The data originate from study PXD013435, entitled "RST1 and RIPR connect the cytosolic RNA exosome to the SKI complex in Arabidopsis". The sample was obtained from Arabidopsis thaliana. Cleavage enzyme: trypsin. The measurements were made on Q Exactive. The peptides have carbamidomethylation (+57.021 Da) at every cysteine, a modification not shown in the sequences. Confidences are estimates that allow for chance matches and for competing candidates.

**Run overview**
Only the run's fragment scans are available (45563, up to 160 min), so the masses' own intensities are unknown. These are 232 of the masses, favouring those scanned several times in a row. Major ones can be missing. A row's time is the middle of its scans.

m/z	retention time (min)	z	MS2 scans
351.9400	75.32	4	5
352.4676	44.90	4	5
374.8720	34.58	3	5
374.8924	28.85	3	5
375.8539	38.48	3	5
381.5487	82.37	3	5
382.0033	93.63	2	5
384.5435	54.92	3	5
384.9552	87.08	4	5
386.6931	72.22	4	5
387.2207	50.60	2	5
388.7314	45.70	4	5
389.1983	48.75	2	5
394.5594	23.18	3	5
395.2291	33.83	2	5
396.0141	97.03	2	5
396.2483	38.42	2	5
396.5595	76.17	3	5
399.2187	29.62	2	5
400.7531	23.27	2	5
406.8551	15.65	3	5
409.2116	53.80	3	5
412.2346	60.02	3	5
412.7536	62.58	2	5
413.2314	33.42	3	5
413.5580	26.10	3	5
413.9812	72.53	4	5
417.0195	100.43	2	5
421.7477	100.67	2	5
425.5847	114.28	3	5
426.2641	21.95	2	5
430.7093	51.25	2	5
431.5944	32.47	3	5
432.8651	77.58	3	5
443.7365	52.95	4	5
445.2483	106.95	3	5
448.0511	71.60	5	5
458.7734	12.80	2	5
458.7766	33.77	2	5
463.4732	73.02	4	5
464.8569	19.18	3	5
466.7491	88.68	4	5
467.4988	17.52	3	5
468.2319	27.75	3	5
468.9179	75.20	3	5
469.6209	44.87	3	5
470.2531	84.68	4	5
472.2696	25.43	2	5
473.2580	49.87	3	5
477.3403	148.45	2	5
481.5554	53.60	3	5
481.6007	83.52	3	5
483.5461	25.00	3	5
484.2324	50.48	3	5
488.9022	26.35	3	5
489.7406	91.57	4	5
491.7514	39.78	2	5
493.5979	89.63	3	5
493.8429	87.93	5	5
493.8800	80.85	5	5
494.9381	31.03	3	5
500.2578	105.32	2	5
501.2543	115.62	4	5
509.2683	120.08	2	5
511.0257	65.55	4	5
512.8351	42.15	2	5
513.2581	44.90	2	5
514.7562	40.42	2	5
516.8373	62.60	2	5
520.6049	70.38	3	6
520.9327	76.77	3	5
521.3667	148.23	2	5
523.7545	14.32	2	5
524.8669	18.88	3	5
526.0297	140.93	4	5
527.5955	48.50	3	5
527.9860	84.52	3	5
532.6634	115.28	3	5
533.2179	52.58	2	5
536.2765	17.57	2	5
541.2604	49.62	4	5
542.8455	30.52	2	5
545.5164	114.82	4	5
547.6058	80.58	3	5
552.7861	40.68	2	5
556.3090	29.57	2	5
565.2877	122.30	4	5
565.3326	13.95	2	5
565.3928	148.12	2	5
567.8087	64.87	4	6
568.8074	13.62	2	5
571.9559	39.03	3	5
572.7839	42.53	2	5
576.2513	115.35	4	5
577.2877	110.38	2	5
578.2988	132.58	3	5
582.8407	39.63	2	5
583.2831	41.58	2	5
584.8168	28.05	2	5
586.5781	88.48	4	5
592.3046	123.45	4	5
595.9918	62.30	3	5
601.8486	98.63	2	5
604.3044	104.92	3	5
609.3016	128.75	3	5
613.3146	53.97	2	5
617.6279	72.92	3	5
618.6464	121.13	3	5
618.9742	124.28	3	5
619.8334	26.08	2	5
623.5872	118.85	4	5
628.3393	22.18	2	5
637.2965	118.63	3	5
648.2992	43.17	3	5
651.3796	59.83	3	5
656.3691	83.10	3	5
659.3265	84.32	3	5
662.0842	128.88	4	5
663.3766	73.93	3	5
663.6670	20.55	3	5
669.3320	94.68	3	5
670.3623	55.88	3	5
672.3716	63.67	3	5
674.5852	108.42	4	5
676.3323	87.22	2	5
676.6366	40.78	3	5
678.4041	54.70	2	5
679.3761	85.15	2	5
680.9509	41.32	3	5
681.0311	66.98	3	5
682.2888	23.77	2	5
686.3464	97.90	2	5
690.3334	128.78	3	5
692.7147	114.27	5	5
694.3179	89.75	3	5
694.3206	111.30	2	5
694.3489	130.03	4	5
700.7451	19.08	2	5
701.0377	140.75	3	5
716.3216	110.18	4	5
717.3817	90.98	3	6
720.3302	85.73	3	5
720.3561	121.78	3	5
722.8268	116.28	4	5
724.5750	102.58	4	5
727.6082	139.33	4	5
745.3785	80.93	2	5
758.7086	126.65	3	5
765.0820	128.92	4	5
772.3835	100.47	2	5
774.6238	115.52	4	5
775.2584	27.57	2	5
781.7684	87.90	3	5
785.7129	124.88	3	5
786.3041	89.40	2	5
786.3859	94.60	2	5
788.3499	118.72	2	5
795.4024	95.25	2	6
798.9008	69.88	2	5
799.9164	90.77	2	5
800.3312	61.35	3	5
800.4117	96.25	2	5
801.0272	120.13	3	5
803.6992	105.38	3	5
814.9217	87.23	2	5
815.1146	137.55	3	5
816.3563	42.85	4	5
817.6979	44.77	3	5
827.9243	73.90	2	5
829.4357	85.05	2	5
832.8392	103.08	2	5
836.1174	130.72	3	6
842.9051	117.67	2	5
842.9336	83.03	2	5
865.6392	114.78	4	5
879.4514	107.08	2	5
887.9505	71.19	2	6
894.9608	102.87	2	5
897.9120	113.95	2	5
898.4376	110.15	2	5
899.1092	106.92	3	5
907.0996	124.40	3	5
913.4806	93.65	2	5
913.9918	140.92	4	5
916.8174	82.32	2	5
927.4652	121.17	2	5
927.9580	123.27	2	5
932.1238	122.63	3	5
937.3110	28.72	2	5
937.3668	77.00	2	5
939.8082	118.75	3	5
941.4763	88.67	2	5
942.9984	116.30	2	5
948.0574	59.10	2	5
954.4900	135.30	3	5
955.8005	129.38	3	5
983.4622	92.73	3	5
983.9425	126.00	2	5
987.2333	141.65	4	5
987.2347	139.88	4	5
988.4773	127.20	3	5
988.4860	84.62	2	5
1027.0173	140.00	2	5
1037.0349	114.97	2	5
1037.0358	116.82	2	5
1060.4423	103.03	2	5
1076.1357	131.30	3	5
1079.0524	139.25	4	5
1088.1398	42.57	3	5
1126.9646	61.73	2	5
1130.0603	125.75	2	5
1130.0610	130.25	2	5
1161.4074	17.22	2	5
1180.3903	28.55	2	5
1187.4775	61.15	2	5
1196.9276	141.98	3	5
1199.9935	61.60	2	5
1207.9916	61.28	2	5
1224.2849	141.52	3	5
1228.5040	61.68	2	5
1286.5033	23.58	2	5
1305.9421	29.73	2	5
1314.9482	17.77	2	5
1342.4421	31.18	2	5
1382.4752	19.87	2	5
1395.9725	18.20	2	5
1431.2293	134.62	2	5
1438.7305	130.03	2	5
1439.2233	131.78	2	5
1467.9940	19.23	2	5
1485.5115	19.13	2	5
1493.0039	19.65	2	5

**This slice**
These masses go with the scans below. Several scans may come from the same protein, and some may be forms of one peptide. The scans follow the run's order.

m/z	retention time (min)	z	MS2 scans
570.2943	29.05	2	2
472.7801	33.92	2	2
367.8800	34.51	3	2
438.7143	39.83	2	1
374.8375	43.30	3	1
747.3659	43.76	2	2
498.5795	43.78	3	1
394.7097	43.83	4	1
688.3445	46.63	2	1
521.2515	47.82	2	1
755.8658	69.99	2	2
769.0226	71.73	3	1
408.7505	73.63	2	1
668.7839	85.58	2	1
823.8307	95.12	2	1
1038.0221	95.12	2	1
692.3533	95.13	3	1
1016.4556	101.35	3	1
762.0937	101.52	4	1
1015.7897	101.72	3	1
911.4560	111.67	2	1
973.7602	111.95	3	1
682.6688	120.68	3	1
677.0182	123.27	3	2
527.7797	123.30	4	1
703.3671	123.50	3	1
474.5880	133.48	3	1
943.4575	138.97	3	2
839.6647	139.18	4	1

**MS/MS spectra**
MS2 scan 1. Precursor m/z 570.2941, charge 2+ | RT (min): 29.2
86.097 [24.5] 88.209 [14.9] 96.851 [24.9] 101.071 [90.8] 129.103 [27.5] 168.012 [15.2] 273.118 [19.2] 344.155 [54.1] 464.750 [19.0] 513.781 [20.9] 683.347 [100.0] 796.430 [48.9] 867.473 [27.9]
Assigned peaks: {"y7": 683.347, "y8": 796.430, "y9": 867.473, "b3": 273.118, "b4": 344.155, "y1-18": 129.103, "imm L/I": 86.097, "imm Q": 101.071}
Suggested sequence: GSQAILGDGHGK
Confidence: 90%

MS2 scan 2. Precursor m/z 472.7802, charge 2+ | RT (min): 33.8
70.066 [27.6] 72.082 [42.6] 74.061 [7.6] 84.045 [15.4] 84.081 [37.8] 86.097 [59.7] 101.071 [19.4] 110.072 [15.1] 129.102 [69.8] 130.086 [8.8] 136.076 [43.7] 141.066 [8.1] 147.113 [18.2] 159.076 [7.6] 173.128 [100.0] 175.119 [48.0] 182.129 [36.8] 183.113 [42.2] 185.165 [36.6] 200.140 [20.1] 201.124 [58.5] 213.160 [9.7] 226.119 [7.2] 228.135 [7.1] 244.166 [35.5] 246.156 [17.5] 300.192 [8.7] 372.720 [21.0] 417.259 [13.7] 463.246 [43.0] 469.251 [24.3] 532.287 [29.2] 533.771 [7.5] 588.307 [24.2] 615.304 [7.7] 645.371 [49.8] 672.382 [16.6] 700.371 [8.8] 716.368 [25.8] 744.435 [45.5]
Assigned peaks: {"y1": 175.119, "y3": 417.259, "y4": 532.287, "y5": 645.371, "y6": 744.435, "y6^2+": 372.720, "b2": 201.124, "b3": 300.192, "b2-18": 183.113, "a2": 173.128, "internal LV-28": 185.165, "internal LV": 213.160, "imm V": 72.082, "imm K-17": 84.081, "imm L/I": 86.097}
Suggested sequence: SLVLDNKR
Confidence: 98%

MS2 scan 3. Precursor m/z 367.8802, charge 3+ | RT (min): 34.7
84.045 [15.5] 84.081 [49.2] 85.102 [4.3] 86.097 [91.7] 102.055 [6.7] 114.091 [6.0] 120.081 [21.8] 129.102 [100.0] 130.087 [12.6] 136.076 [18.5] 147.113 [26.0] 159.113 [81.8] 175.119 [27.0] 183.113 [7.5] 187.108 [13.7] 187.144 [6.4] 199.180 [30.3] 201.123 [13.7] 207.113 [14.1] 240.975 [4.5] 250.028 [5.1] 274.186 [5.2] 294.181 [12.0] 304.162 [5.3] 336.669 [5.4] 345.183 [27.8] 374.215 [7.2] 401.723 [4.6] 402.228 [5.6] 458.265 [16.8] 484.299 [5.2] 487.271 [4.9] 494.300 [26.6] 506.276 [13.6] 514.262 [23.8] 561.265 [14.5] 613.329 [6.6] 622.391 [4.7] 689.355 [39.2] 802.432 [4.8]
Assigned peaks: {"y1": 175.119, "y2": 304.162, "y4": 561.265, "y5": 689.355, "y5^2+": 345.183, "y6": 802.432, "y6^2+": 401.723, "y7^2+": 458.265, "b2": 187.108, "y5-17^2+": 336.669, "a2": 159.113, "imm E-18": 84.045, "imm K-17": 84.081, "imm L/I": 86.097, "imm E": 102.055}
Suggested sequence: SVLIKQEER
Confidence: 99%

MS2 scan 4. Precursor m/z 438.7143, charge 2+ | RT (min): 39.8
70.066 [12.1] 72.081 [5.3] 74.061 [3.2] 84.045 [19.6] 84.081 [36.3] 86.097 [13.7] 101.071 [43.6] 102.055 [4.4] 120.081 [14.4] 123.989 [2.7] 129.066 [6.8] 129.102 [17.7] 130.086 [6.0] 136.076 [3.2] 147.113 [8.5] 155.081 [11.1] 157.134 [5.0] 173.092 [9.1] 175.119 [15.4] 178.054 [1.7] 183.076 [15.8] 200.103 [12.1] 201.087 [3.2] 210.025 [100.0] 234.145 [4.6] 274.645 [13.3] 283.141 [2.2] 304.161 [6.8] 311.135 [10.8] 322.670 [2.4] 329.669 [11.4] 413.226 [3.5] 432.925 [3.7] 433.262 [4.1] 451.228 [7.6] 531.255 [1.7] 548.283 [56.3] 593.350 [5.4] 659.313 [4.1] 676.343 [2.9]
Assigned peaks: {"y1": 175.119, "y2": 304.161, "y3": 451.228, "y4": 548.283, "y4^2+": 274.645, "y5": 676.343, "b2": 201.087, "y4-17": 531.255, "y5-17": 659.313, "y5-18^2+": 329.669, "b2-18": 183.076, "b3-18": 311.135, "a1": 102.055, "a2": 173.092, "imm P": 70.066, "imm E-18": 84.045, "imm Q": 101.071, "imm F": 120.081}
Suggested sequence: EAQPFER
Confidence: 99%

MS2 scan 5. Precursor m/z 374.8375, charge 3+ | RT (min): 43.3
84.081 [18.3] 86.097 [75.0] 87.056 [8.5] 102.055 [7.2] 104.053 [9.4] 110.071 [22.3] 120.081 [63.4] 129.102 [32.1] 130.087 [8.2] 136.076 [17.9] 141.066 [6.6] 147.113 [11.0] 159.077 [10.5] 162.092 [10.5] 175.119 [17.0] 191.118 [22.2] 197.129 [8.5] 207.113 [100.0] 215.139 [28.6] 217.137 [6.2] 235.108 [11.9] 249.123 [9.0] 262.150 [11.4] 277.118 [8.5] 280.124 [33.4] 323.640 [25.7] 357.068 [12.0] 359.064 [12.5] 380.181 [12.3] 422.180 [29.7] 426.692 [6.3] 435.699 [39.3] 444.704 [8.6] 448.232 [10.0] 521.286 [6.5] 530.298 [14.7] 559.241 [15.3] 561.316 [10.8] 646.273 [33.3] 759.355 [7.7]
Assigned peaks: {"y1": 175.119, "y2": 262.150, "y3": 422.180, "y4": 559.241, "y4^2+": 280.124, "y5": 646.273, "y5^2+": 323.640, "y6": 759.355, "y6^2+": 380.181, "y7^2+": 444.704, "b2": 235.108, "y7-18^2+": 435.699, "a2": 207.113, "internal FE-28": 249.123, "internal FE": 277.118, "imm L/I": 86.097, "imm E": 102.055, "imm H": 110.071, "imm F": 120.081}
Suggested sequence: SFELSHCSR
Confidence: 99%

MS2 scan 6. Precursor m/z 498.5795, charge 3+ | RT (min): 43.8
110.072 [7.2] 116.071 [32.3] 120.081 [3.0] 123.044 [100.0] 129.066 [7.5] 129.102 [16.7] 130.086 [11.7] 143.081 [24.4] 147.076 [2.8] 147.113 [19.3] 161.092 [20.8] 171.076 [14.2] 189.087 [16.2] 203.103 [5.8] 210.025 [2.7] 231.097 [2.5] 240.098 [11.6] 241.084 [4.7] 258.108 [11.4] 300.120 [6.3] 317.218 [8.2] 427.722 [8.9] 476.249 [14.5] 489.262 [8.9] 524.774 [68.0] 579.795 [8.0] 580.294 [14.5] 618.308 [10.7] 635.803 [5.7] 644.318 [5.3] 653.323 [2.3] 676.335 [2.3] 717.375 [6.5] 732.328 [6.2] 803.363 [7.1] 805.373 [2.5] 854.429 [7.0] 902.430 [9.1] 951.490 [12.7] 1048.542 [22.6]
Assigned peaks: {"y1": 147.113, "y3": 317.218, "y5": 489.262, "y6": 618.308, "y7": 717.375, "y8": 854.429, "y8^2+": 427.722, "y9": 951.490, "y9^2+": 476.249, "y10": 1048.542, "y10^2+": 524.774, "y12^2+": 653.323, "b2": 189.087, "y1-18": 129.102, "y1-17": 130.086, "y11-18^2+": 579.795, "y11-17^2+": 580.294, "y12-18^2+": 644.318, "b2-18": 171.076, "b3-18": 300.120, "a2": 161.092, "internal TE-28": 203.103, "internal TE": 231.097, "internal EQ-18": 240.098, "internal EQ": 258.108, "imm H": 110.072}
Suggested sequence: STEQPPHVEGDAVK
Confidence: 99%

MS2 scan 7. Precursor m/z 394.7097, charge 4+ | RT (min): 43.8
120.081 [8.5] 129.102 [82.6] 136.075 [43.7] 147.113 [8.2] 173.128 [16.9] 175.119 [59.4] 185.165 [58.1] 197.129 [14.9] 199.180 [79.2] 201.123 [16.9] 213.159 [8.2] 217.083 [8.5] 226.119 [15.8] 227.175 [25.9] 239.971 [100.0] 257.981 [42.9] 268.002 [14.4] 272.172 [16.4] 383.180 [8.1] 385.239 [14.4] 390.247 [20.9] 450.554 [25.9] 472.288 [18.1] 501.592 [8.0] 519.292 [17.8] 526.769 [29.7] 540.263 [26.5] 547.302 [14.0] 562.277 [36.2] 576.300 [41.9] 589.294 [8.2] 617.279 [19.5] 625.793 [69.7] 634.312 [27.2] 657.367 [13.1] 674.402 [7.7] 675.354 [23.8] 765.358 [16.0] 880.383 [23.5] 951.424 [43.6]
Assigned peaks: {"y1": 175.119, "y3": 390.247, "y4": 519.292, "y5": 634.312, "y6": 765.358, "y6^2+": 383.180, "y7": 880.383, "y8": 951.424, "y9^2+": 540.263, "y11^2+": 625.793, "y12^3+": 450.554, "b2": 227.175, "y5-17": 617.279, "a2": 199.180, "internal LV-28": 185.165, "internal LV": 213.159, "internal ES": 217.083}
Suggested sequence: ILVGNKADMDESKR
Confidence: 99%

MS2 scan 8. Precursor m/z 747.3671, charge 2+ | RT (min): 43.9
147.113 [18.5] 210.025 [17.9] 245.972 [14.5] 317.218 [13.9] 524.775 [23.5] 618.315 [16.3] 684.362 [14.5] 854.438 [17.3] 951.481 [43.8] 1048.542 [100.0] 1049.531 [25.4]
Same neutral mass as scan 6, at another charge and at about the same time. The peaks in common include that scan's y1, y3, y6, y8, y9, y10 and y10^2+.
Assigned peaks: {"y1": 147.113, "y3": 317.218, "y6": 618.315, "y8": 854.438, "y9": 951.481, "y10": 1048.542, "y10^2+": 524.775}
Suggested sequence: STEQPPHVEGDAVK
Confidence: 90%

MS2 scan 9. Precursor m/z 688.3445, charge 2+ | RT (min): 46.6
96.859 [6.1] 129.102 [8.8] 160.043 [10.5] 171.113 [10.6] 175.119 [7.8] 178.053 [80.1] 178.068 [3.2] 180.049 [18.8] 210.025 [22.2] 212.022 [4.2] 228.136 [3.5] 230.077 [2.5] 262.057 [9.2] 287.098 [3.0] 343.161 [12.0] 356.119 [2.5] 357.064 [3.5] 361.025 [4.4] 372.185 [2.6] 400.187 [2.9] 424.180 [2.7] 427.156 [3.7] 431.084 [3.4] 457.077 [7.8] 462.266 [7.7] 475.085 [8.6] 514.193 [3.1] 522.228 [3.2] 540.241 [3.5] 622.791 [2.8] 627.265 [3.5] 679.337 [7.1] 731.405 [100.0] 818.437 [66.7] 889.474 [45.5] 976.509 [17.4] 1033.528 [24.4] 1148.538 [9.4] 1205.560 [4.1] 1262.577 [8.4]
Assigned peaks: {"y1": 175.119, "y4": 462.266, "y7": 731.405, "y8": 818.437, "y9": 889.474, "y10": 976.509, "y11": 1033.528, "y13": 1205.560, "b2": 171.113, "b3": 228.136, "b4": 343.161, "b5": 400.187, "y14-18^2+": 622.791, "b7-18": 540.241, "b8-18": 627.265, "a5": 372.185, "p-18^2+": 679.337, "internal GGD": 230.077, "internal GGDG": 287.098}
Suggested sequence: LGGDGSASPTASTVR
Confidence: 99%

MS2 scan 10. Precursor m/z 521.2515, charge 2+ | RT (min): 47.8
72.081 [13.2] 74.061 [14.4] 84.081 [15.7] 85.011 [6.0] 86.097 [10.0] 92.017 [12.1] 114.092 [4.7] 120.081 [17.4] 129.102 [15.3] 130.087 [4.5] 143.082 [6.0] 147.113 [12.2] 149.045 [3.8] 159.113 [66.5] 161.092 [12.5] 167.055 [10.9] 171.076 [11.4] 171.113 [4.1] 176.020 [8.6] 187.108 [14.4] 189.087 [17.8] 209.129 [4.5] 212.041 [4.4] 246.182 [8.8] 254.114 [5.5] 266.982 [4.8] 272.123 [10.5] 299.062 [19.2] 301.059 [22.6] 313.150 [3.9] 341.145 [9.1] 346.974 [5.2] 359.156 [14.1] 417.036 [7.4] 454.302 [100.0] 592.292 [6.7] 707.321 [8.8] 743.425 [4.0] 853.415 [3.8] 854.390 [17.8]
Assigned peaks: {"y1": 147.113, "y5": 592.292, "y6": 707.321, "y7": 854.390, "b2": 187.108, "y1-18": 129.102, "y1-17": 130.087, "a2": 159.113, "internal EQT-18": 341.145, "internal EQT": 359.156, "imm V": 72.081, "imm T": 74.061, "imm K-17": 84.081, "imm F": 120.081}
Suggested sequence: SVFDEQTSK at M+1
Confidence: 85%
Lower-ranked matches: another sequence or form 15%

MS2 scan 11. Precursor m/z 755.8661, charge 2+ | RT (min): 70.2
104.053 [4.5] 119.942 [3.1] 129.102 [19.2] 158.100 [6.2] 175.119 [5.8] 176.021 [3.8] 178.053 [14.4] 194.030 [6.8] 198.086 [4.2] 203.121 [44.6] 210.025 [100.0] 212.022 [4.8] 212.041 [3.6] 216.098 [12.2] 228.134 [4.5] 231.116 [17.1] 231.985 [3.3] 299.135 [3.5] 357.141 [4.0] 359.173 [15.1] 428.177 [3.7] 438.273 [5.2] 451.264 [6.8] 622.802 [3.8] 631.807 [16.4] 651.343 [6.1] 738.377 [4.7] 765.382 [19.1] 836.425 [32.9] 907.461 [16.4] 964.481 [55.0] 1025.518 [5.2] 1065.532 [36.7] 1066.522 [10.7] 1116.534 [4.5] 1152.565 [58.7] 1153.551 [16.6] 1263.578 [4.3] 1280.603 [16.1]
Assigned peaks: {"y1": 175.119, "y3": 451.264, "y5": 651.343, "y6": 765.382, "y7": 836.425, "y8": 907.461, "y9": 964.481, "y10": 1065.532, "y11": 1152.565, "y12": 1280.603, "b2": 231.116, "b3": 359.173, "y12-17": 1263.578, "y12-18^2+": 631.807, "a2": 203.121, "internal QS-18": 198.086, "internal QS": 216.098, "internal VQ": 228.134, "imm M": 104.053}
Suggested sequence: MVQSTGAANAEYLR
Confidence: 90%

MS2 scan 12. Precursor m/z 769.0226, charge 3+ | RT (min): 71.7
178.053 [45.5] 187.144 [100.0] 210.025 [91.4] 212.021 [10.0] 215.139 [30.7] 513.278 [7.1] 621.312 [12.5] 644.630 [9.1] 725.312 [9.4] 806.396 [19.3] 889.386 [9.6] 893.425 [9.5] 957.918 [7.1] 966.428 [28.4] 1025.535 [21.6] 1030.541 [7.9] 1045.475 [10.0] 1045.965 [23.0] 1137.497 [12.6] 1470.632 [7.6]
Assigned peaks: none
Suggested sequence: no confident match

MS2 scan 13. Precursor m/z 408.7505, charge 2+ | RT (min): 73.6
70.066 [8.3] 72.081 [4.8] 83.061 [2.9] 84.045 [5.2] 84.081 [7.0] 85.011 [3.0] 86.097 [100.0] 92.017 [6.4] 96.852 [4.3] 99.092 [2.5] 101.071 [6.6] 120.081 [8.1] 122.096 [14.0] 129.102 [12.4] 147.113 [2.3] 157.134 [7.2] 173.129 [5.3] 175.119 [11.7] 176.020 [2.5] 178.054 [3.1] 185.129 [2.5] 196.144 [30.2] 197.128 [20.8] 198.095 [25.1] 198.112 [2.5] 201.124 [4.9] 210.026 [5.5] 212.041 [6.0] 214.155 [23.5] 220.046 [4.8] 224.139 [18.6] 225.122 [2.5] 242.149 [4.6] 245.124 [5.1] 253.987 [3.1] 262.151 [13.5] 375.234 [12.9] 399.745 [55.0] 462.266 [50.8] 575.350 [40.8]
Assigned peaks: {"y1": 175.119, "y2": 262.151, "y3": 375.234, "y4": 462.266, "y5": 575.350, "b2": 242.149, "y2-17": 245.124, "b2-18": 224.139, "b2-17": 225.122, "a1": 101.071, "a2": 214.155, "p-18^2+": 399.745, "internal LS-28": 173.129, "internal LS": 201.124, "imm Q-17": 84.045, "imm L/I": 86.097}
Suggested sequence: QLLSLSR
Confidence: 95%

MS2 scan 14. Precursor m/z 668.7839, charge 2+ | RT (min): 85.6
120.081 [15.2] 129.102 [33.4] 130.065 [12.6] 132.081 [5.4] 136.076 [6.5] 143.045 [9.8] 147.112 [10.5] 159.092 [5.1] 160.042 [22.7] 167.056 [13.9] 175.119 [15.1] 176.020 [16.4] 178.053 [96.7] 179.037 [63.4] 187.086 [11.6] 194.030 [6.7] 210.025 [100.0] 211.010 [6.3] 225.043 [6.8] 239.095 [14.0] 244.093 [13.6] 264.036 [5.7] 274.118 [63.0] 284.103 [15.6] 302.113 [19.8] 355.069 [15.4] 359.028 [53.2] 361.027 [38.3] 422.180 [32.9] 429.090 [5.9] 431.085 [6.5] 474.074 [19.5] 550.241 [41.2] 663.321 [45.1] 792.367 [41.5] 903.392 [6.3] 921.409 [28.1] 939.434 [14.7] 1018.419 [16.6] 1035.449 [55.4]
Assigned peaks: {"y1": 175.119, "y3": 422.180, "y4": 550.241, "y5": 663.321, "y6": 792.367, "y7": 921.409, "y8": 1035.449, "b2": 302.113, "y7-18": 903.392, "y8-17": 1018.419, "b2-18": 284.103, "a2": 274.118, "imm W": 159.092}
Suggested sequence: DWNEELQSCR
Confidence: 99%

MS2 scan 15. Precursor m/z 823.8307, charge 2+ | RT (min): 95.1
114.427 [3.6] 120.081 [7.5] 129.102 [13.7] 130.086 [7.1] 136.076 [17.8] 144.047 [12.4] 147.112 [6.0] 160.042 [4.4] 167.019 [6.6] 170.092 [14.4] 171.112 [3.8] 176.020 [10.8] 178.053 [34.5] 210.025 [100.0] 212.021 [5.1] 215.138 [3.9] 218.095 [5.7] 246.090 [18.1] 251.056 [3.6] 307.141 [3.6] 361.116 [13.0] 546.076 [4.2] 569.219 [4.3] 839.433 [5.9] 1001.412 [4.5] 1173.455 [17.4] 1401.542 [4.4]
Assigned peaks: {"y1": 147.112, "y2": 307.141, "y4": 569.219, "y8": 1001.412, "y10": 1173.455, "y12": 1401.542, "b2": 246.090, "b3": 361.116, "y1-18": 129.102, "y1-17": 130.086, "a2": 218.095}
Suggested sequence: NMDLGDETTTMMCK
Confidence: 99%

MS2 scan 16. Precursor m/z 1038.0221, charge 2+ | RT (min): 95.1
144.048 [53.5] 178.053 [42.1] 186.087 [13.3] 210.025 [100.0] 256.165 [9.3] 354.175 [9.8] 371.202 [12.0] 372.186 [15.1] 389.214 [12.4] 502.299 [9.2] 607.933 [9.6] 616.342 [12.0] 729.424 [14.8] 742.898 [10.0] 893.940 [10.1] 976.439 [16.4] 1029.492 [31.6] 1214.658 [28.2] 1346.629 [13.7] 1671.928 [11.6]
Assigned peaks: {"y3": 389.214, "y4": 502.299, "y5": 616.342, "y6": 729.424, "b2": 186.087, "b9": 976.439, "b12": 1346.629, "y3-18": 371.202, "y3-17": 372.186}
Suggested sequence: GQMSTKEVDEQILNIQNK
Confidence: 90%

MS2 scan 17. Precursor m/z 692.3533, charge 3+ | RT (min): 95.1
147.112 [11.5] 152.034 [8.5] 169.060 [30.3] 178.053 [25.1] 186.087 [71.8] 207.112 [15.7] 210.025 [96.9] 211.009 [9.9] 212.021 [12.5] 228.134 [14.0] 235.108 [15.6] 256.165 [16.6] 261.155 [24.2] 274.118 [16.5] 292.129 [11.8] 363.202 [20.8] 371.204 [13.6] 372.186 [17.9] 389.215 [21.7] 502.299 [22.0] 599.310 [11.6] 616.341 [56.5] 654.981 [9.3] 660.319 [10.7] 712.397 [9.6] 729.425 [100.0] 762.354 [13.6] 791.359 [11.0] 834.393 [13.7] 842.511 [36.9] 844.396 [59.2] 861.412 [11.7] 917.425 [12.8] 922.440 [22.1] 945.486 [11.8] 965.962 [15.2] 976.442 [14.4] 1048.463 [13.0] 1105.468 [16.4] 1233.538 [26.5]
The same neutral mass as scan 16, at another charge and at about the same time. Recurring here: that scan's b2, b9, y3, y4, y5 and y6.
Assigned peaks: {"y1": 147.112, "y2": 261.155, "y3": 389.215, "y4": 502.299, "y5": 616.341, "y6": 729.425, "y7": 842.511, "y16^2+": 945.486, "b2": 186.087, "b8": 861.412, "b9": 976.442, "b11": 1233.538, "y3-18": 371.204, "y3-17": 372.186, "y5-17": 599.310, "y6-17": 712.397, "b2-17": 169.060, "b8-17": 844.396, "internal LN": 228.134}
Suggested sequence: GQMSTKEVDEQILNIQNK
Confidence: 99%

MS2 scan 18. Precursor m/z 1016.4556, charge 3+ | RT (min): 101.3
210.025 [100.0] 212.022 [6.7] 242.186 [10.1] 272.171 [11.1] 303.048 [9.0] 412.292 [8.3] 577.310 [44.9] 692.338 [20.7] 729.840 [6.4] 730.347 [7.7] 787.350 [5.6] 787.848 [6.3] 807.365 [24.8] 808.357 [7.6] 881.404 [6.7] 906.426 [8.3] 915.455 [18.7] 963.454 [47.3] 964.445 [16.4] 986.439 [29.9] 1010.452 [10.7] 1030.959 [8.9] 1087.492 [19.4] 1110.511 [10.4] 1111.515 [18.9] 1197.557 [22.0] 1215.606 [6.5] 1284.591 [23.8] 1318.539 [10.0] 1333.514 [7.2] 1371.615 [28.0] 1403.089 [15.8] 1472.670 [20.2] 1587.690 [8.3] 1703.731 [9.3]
Assigned peaks: {"y2": 272.171, "y5": 577.310, "y6": 692.338, "y7": 807.365, "y8": 906.426, "y9": 963.454, "y10": 1110.511, "y11": 1197.557, "y12": 1284.591, "y13": 1371.615, "y14": 1472.670, "y15": 1587.690, "b2": 242.186, "b4": 412.292, "b10": 986.439, "b11": 1087.492, "b14^2+": 729.840, "b15^2+": 787.350, "b17^2+": 881.404, "b14^2+ M+1": 730.347, "b15^2+ M+1": 787.848, "y10 M+1": 1111.515}
Suggested sequence: KLGLGGDDDDTKQDDTSSSFGVDDGFTPR at M+2
Confidence: 55%
Lower-ranked matches: KLGLGGDDDDTKQ[Deamidated]DDTSSSFGVDDGFTPR at M+1 40%
Deamidation and a 13C precursor both add about 1 Da.

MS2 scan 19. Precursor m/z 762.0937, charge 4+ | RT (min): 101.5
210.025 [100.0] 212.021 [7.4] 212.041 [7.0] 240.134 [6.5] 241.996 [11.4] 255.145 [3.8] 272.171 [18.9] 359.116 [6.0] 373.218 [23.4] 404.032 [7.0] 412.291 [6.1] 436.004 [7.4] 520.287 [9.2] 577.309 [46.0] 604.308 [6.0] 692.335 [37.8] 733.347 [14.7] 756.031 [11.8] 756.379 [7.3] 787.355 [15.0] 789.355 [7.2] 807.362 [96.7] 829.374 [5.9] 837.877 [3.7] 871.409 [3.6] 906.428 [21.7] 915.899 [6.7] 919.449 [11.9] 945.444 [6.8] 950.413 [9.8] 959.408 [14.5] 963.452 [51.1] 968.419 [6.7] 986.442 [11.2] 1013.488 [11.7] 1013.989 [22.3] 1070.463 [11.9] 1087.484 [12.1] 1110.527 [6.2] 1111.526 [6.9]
Assigned peaks: {"y2": 272.171, "y3": 373.218, "y4": 520.287, "y5": 577.309, "y6": 692.335, "y7": 807.362, "y8": 906.428, "y9": 963.452, "y10": 1110.527, "y17^2+": 915.899, "b4": 412.291, "b8": 756.379, "b9": 871.409, "b10": 986.442, "b11": 1087.484, "b15^2+": 787.355, "b16^2+": 837.877, "b19^2+": 968.419, "b21^2+": 1070.463, "y2-17": 255.145, "y7-18": 789.355, "y9-18": 945.444, "b19-18^2+": 959.408, "internal QDD": 359.116, "y10 M+1": 1111.526}
Suggested sequence: KLGLGGDDDDTKQDDTSSSFGVDDGFTPR
Confidence: 99%

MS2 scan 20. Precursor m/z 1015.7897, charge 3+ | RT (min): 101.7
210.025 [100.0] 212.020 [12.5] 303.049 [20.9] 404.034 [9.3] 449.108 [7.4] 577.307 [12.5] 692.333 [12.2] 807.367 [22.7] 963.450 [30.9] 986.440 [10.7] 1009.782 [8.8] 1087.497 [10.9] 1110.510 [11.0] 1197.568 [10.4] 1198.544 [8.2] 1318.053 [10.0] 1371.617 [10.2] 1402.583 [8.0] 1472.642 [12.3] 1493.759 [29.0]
Same neutral mass as scan 19, in a different charge state and at about the same time. The peaks in common include that scan's b10, b11, y5, y6, y7, y9 and y10.
Assigned peaks: {"y5": 577.307, "y6": 692.333, "y7": 807.367, "y9": 963.450, "y10": 1110.510, "y11": 1197.568, "y13": 1371.617, "y14": 1472.642, "y27^2+": 1402.583, "b10": 986.440, "b11": 1087.497, "b12-17": 1198.544, "p-18^3+": 1009.782}
Suggested sequence: KLGLGGDDDDTKQDDTSSSFGVDDGFTPR
Confidence: 90%

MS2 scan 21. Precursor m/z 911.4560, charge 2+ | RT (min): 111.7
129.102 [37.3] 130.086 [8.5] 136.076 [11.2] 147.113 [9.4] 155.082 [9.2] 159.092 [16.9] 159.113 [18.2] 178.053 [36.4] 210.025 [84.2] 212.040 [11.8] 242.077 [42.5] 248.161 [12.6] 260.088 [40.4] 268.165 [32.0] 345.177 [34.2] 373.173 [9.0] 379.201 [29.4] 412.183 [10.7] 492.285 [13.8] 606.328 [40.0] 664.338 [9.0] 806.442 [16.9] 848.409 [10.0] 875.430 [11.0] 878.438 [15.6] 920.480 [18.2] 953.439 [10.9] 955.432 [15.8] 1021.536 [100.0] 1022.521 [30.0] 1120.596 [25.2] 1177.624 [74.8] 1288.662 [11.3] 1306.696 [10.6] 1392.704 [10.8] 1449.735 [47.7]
Assigned peaks: {"y1": 147.113, "y2": 248.161, "y3": 379.201, "y4": 492.285, "y5": 606.328, "y7": 806.442, "y8": 920.480, "y9": 1021.536, "y10": 1120.596, "y11": 1177.624, "y13": 1392.704, "y14": 1449.735, "b3": 260.088, "b4": 373.173, "y1-18": 129.102, "y1-17": 130.086, "y12-17": 1288.662, "b3-18": 242.077, "b5-18": 412.183, "a4": 345.177}
Suggested sequence: DSGIGSQGVTNSINLMTK
Confidence: 99%

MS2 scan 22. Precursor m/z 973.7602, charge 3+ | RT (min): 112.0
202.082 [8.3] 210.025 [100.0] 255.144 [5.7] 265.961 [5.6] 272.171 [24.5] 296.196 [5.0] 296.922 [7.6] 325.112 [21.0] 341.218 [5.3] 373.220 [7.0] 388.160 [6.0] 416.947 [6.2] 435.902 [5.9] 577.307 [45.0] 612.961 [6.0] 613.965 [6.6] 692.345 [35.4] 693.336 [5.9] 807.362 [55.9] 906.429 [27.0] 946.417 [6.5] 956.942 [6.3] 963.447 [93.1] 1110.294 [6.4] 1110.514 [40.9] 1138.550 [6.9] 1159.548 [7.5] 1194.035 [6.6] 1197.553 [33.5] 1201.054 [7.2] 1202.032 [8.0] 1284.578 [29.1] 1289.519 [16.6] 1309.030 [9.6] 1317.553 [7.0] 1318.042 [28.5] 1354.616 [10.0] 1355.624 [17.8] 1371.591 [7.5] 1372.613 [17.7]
Assigned peaks: {"y2": 272.171, "y3": 373.220, "y5": 577.307, "y6": 692.345, "y7": 807.362, "y8": 906.429, "y9": 963.447, "y10": 1110.514, "y11": 1197.553, "y12": 1284.578, "y13": 1371.591, "y25^2+": 1317.553, "b4": 341.218, "y2-17": 255.144, "y9-17": 946.417, "y25-17^2+": 1309.030}
Suggested sequence: LGLGGDDDDTKQDDTSSSFGVDDGFTPR at M+2
Confidence: 65%
Lower-ranked matches: LGLGGDDDDTKQ[Deamidated]DDTSSSFGVDDGFTPR at M+1 25%
Deamidation and a 13C precursor both add about 1 Da.

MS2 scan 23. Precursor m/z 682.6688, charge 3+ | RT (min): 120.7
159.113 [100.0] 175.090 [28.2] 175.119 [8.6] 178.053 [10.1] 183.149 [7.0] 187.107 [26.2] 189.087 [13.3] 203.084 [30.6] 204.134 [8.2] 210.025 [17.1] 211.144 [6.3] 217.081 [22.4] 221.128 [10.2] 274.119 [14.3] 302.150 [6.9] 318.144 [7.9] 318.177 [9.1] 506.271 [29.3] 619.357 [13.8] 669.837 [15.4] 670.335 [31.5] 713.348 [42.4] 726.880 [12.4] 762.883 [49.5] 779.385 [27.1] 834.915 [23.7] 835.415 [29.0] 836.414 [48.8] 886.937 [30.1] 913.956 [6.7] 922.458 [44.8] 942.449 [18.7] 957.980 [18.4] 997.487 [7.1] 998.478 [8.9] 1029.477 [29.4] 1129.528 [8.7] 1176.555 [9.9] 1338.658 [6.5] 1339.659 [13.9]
Assigned peaks: {"y1": 175.119, "y12^2+": 713.348, "y13^2+": 762.883, "y14^2+": 836.414, "y15^2+": 886.937, "y16^2+": 922.458, "y17^2+": 957.980, "b2": 203.084, "b3": 274.119, "a2": 175.090}
Suggested sequence: MAATFVGNSTSIQEMFRR
Confidence: 90%

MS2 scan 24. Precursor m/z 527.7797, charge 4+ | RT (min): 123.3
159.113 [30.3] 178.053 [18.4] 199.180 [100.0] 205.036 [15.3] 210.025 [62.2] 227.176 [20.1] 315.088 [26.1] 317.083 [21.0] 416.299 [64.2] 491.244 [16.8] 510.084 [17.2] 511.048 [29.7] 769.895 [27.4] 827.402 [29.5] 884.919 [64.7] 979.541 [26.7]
Assigned peaks: {"y3": 416.299, "y8": 979.541, "y13^2+": 769.895, "y14^2+": 827.402, "y15^2+": 884.919, "b2": 227.176, "a2": 199.180}
Suggested sequence: ILIDDCDVGKFGLMDLRK
Confidence: 90%

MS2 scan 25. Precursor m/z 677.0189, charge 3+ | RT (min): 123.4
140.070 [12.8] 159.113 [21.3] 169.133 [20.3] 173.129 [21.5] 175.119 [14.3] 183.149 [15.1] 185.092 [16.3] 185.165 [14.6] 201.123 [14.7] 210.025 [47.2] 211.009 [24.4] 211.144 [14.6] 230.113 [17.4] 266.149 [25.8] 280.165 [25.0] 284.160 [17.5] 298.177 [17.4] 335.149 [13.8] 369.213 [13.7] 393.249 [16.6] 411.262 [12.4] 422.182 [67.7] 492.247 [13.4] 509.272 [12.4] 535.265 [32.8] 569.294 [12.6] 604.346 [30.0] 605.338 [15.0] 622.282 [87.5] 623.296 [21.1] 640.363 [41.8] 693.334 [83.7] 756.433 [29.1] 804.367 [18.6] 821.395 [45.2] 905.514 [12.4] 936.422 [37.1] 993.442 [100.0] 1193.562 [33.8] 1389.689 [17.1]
Assigned peaks: {"y1": 175.119, "y2": 335.149, "y3": 422.182, "y4": 535.265, "y6": 693.334, "y7": 821.395, "y8": 936.422, "y9": 993.442, "y11": 1193.562, "y13": 1389.689, "b2": 230.113, "b6": 640.363, "y7-17": 804.367, "b5-18": 509.272, "b9-18": 905.514, "internal LS-28": 173.129, "internal PL-28": 183.149, "internal LS": 201.123, "internal PL": 211.144, "internal PVS-18": 266.149, "internal PLS-18": 280.165, "internal PVS": 284.160, "internal PLS": 298.177, "internal PLSL": 411.262, "internal PVSLGD": 569.294}
Suggested sequence: QTPLSLPVSLGDQASISCR
Confidence: 99%

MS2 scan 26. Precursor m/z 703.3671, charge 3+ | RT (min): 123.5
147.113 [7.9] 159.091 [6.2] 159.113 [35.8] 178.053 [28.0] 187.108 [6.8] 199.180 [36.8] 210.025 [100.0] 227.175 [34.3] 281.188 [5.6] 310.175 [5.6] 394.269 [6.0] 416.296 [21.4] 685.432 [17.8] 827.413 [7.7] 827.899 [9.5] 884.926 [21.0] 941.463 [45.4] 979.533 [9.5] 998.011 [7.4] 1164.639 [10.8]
The same neutral mass as scan 24, in a different charge state and at about the same time. The peaks in common include that scan's b2, y3, y8, y14^2+ and y15^2+.
Assigned peaks: {"y1": 147.113, "y3": 416.296, "y8": 979.533, "y10": 1164.639, "y14^2+": 827.413, "y15^2+": 884.926, "y16^2+": 941.463, "y17^2+": 998.011, "b2": 227.175, "a2": 199.180}
Suggested sequence: ILIDDCDVGKFGLMDLRK
Confidence: 90%

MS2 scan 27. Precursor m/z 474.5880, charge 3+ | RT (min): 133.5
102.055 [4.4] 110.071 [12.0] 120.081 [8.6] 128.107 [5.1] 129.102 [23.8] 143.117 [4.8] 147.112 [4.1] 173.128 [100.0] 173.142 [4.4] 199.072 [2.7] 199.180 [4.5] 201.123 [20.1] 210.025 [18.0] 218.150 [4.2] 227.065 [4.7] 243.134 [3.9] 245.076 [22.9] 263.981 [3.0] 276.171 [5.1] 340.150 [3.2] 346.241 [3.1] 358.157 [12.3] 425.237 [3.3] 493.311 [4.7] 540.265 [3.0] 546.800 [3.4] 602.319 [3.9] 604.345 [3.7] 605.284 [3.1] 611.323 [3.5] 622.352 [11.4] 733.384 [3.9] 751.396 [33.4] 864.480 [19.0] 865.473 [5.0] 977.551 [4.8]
Assigned peaks: {"y1": 147.112, "y2": 218.150, "y3": 346.241, "y4": 493.311, "y5": 622.352, "y6": 751.396, "y7": 864.480, "y8": 977.551, "y9^2+": 546.800, "y10^2+": 611.323, "b2": 201.123, "y1-18": 129.102, "y5-18": 604.345, "y6-18": 733.384, "y10-18^2+": 602.319, "b5-18": 540.265, "a2": 173.128, "internal ED-18": 227.065, "internal IE": 243.134, "internal ED": 245.076, "internal FK": 276.171, "internal IED-18": 340.150, "internal IED": 358.157, "imm E": 102.055, "imm F": 120.081}
Suggested sequence: SIEDLLEEFKAK
Confidence: 99%

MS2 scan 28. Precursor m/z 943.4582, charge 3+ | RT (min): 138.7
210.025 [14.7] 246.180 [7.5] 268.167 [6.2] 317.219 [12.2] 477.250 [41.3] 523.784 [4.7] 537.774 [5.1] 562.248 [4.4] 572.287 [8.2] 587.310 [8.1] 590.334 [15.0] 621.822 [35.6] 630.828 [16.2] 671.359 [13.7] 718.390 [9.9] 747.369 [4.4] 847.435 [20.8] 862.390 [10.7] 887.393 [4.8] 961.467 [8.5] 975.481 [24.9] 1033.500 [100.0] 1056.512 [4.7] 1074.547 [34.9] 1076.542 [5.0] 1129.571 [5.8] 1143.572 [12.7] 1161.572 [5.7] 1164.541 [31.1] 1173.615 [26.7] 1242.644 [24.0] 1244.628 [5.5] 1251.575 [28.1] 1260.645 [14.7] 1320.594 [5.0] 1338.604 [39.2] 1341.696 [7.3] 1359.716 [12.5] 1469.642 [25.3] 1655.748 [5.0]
Assigned peaks: {"y2": 246.180, "y3": 317.219, "y4": 477.250, "y5": 590.334, "y6": 718.390, "y7": 847.435, "y9": 1033.500, "y10": 1164.541, "y11": 1251.575, "y12": 1338.604, "y13": 1469.642, "y15": 1655.748, "b5": 562.248, "b7": 747.369, "b8": 862.390, "b9": 975.481, "b10": 1074.547, "b10^2+": 537.774, "b11": 1173.615, "b11^2+": 587.310, "b12": 1260.645, "b12^2+": 630.828, "b13": 1359.716, "y12-18": 1320.594, "b12-18": 1242.644, "b12-18^2+": 621.822, "b13-18": 1341.696, "b13-18^2+": 671.359}
Suggested sequence: LGFDEGKDIVVSVMSSMGEEQICAVK
Confidence: 99%

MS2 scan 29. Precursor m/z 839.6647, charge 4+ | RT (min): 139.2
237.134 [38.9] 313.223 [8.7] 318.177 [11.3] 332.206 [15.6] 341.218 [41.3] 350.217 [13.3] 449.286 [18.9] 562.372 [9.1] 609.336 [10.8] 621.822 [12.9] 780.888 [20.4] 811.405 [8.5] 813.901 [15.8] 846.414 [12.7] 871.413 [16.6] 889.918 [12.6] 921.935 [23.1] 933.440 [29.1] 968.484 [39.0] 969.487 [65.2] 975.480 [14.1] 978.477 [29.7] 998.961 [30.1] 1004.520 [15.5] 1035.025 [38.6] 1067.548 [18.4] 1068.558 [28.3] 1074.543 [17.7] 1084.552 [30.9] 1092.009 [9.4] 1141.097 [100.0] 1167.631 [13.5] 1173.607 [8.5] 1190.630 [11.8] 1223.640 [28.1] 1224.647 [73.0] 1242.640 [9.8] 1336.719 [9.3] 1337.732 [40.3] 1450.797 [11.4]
Relative to scan 28, this peptide measures about 527.28 Da heavier. The peaks in common include scan 28's b9, b10 and b11. Moved by the same mass: scan 28's y4 to 1004.520 (y10 here).
Assigned peaks: {"y10": 1004.520, "y15^2+": 780.888, "y16^2+": 846.414, "y17^2+": 889.918, "y18^2+": 933.440, "y19^2+": 998.961, "y21^2+": 1092.009, "b3": 318.177, "b9": 975.480, "b10": 1074.543, "b11": 1173.607, "b12-18": 1242.640, "b12-18^2+": 621.822}
Suggested sequence: LGFDEGKDIVVSVMSSMGEEQICAVKEVGGGK
Confidence: 90%

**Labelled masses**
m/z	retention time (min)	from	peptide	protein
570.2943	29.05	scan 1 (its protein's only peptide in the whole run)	GSQAILGDGHGK	MBP2 (or a close relative) (rests on one peptide)
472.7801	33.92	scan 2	SLVLDNKR	ABCC2
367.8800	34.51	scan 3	SVLIKQEER	ABCC2 (or a close relative)
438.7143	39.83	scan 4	EAQPFER	THRRS
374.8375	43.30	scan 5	SFELSHCSR	At4g14360
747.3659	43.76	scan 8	STEQPPHVEGDAVK	CSP41A
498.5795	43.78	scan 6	STEQPPHVEGDAVK	CSP41A
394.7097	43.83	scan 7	ILVGNKADMDESKR	RABE1C (or a close relative)
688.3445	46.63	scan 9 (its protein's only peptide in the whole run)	LGGDGSASPTASTVR	MLO8 (rests on one peptide)
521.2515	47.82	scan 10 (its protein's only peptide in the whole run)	SVFDEQTSK at M+1	MLO8 (or a close relative) (rests on one peptide)
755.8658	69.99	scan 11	MVQSTGAANAEYLR	ABCC2
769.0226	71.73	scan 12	not assigned	-
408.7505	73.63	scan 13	QLLSLSR	ABCC2
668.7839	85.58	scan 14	DWNEELQSCR	Clustered mitochondria protein homolog (A0A7G2EQQ3)
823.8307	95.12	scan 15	NMDLGDETTTMMCK	TPLATE
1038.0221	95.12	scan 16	GQMSTKEVDEQILNIQNK	TUBB5
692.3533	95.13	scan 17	GQMSTKEVDEQILNIQNK	TUBB5
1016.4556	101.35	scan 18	KLGLGGDDDDTKQDDTSSSFGVDDGFTPR at M+2 (uncertain)	At4g14360
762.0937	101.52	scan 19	KLGLGGDDDDTKQDDTSSSFGVDDGFTPR	At4g14360
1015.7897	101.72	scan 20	KLGLGGDDDDTKQDDTSSSFGVDDGFTPR	At4g14360
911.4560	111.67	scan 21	DSGIGSQGVTNSINLMTK	ALDH11A3
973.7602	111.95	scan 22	LGLGGDDDDTKQDDTSSSFGVDDGFTPR at M+2 (uncertain)	At4g14360
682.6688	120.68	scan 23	MAATFVGNSTSIQEMFRR	TUBB5
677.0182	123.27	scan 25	QTPLSLPVSLGDQASISCR	-
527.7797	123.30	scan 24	ILIDDCDVGKFGLMDLRK	ABCC2
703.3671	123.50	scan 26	ILIDDCDVGKFGLMDLRK	ABCC2
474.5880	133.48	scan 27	SIEDLLEEFKAK	THRRS
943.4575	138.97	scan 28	LGFDEGKDIVVSVMSSMGEEQICAVK	ELF5A-2
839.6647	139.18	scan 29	LGFDEGKDIVVSVMSSMGEEQICAVKEVGGGK	ELF5A-2

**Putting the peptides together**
- Scans 2, 3, 11, 13, 24 and 26: 5 peptides of ABC transporter C family member 2 (ABCC2, Q42093). These scans cover residues 890-898, 1300-1317, 1385-1391 and 1474-1495 of its 1623 residues. 1 of the peptides could also come from a close relative.
- Scans 4 and 27: 2 peptides of Threonine--tRNA ligase, mitochondrial 1 (THRRS, O04630). These scans cover residues 206-212 and 693-704 of its 709 residues.
- Scans 5, 18, 19, 20 and 22: 3 peptides of Probable methyltransferase PMT3 (At4g14360, Q93YV7). These scans cover residues 46-74 and 271-279 of its 608 residues.
- Scans 9 and 10: 2 peptides of MLO-like protein 8 (MLO8, O22757). These scans cover residues 461-469 and 491-505 of its 593 residues. 1 of the peptides could also come from a close relative.
- Scans 16, 17 and 23: 2 peptides of Tubulin beta-5 chain (TUBB5, P29513). These scans cover residues 320-337 and 364-381 of its 449 residues.
- Scans 28 and 29: 2 peptides of Eukaryotic translation initiation factor 5A-2 (ELF5A-2, Q93VP3). These scans cover residues 128-159 of its 159 residues.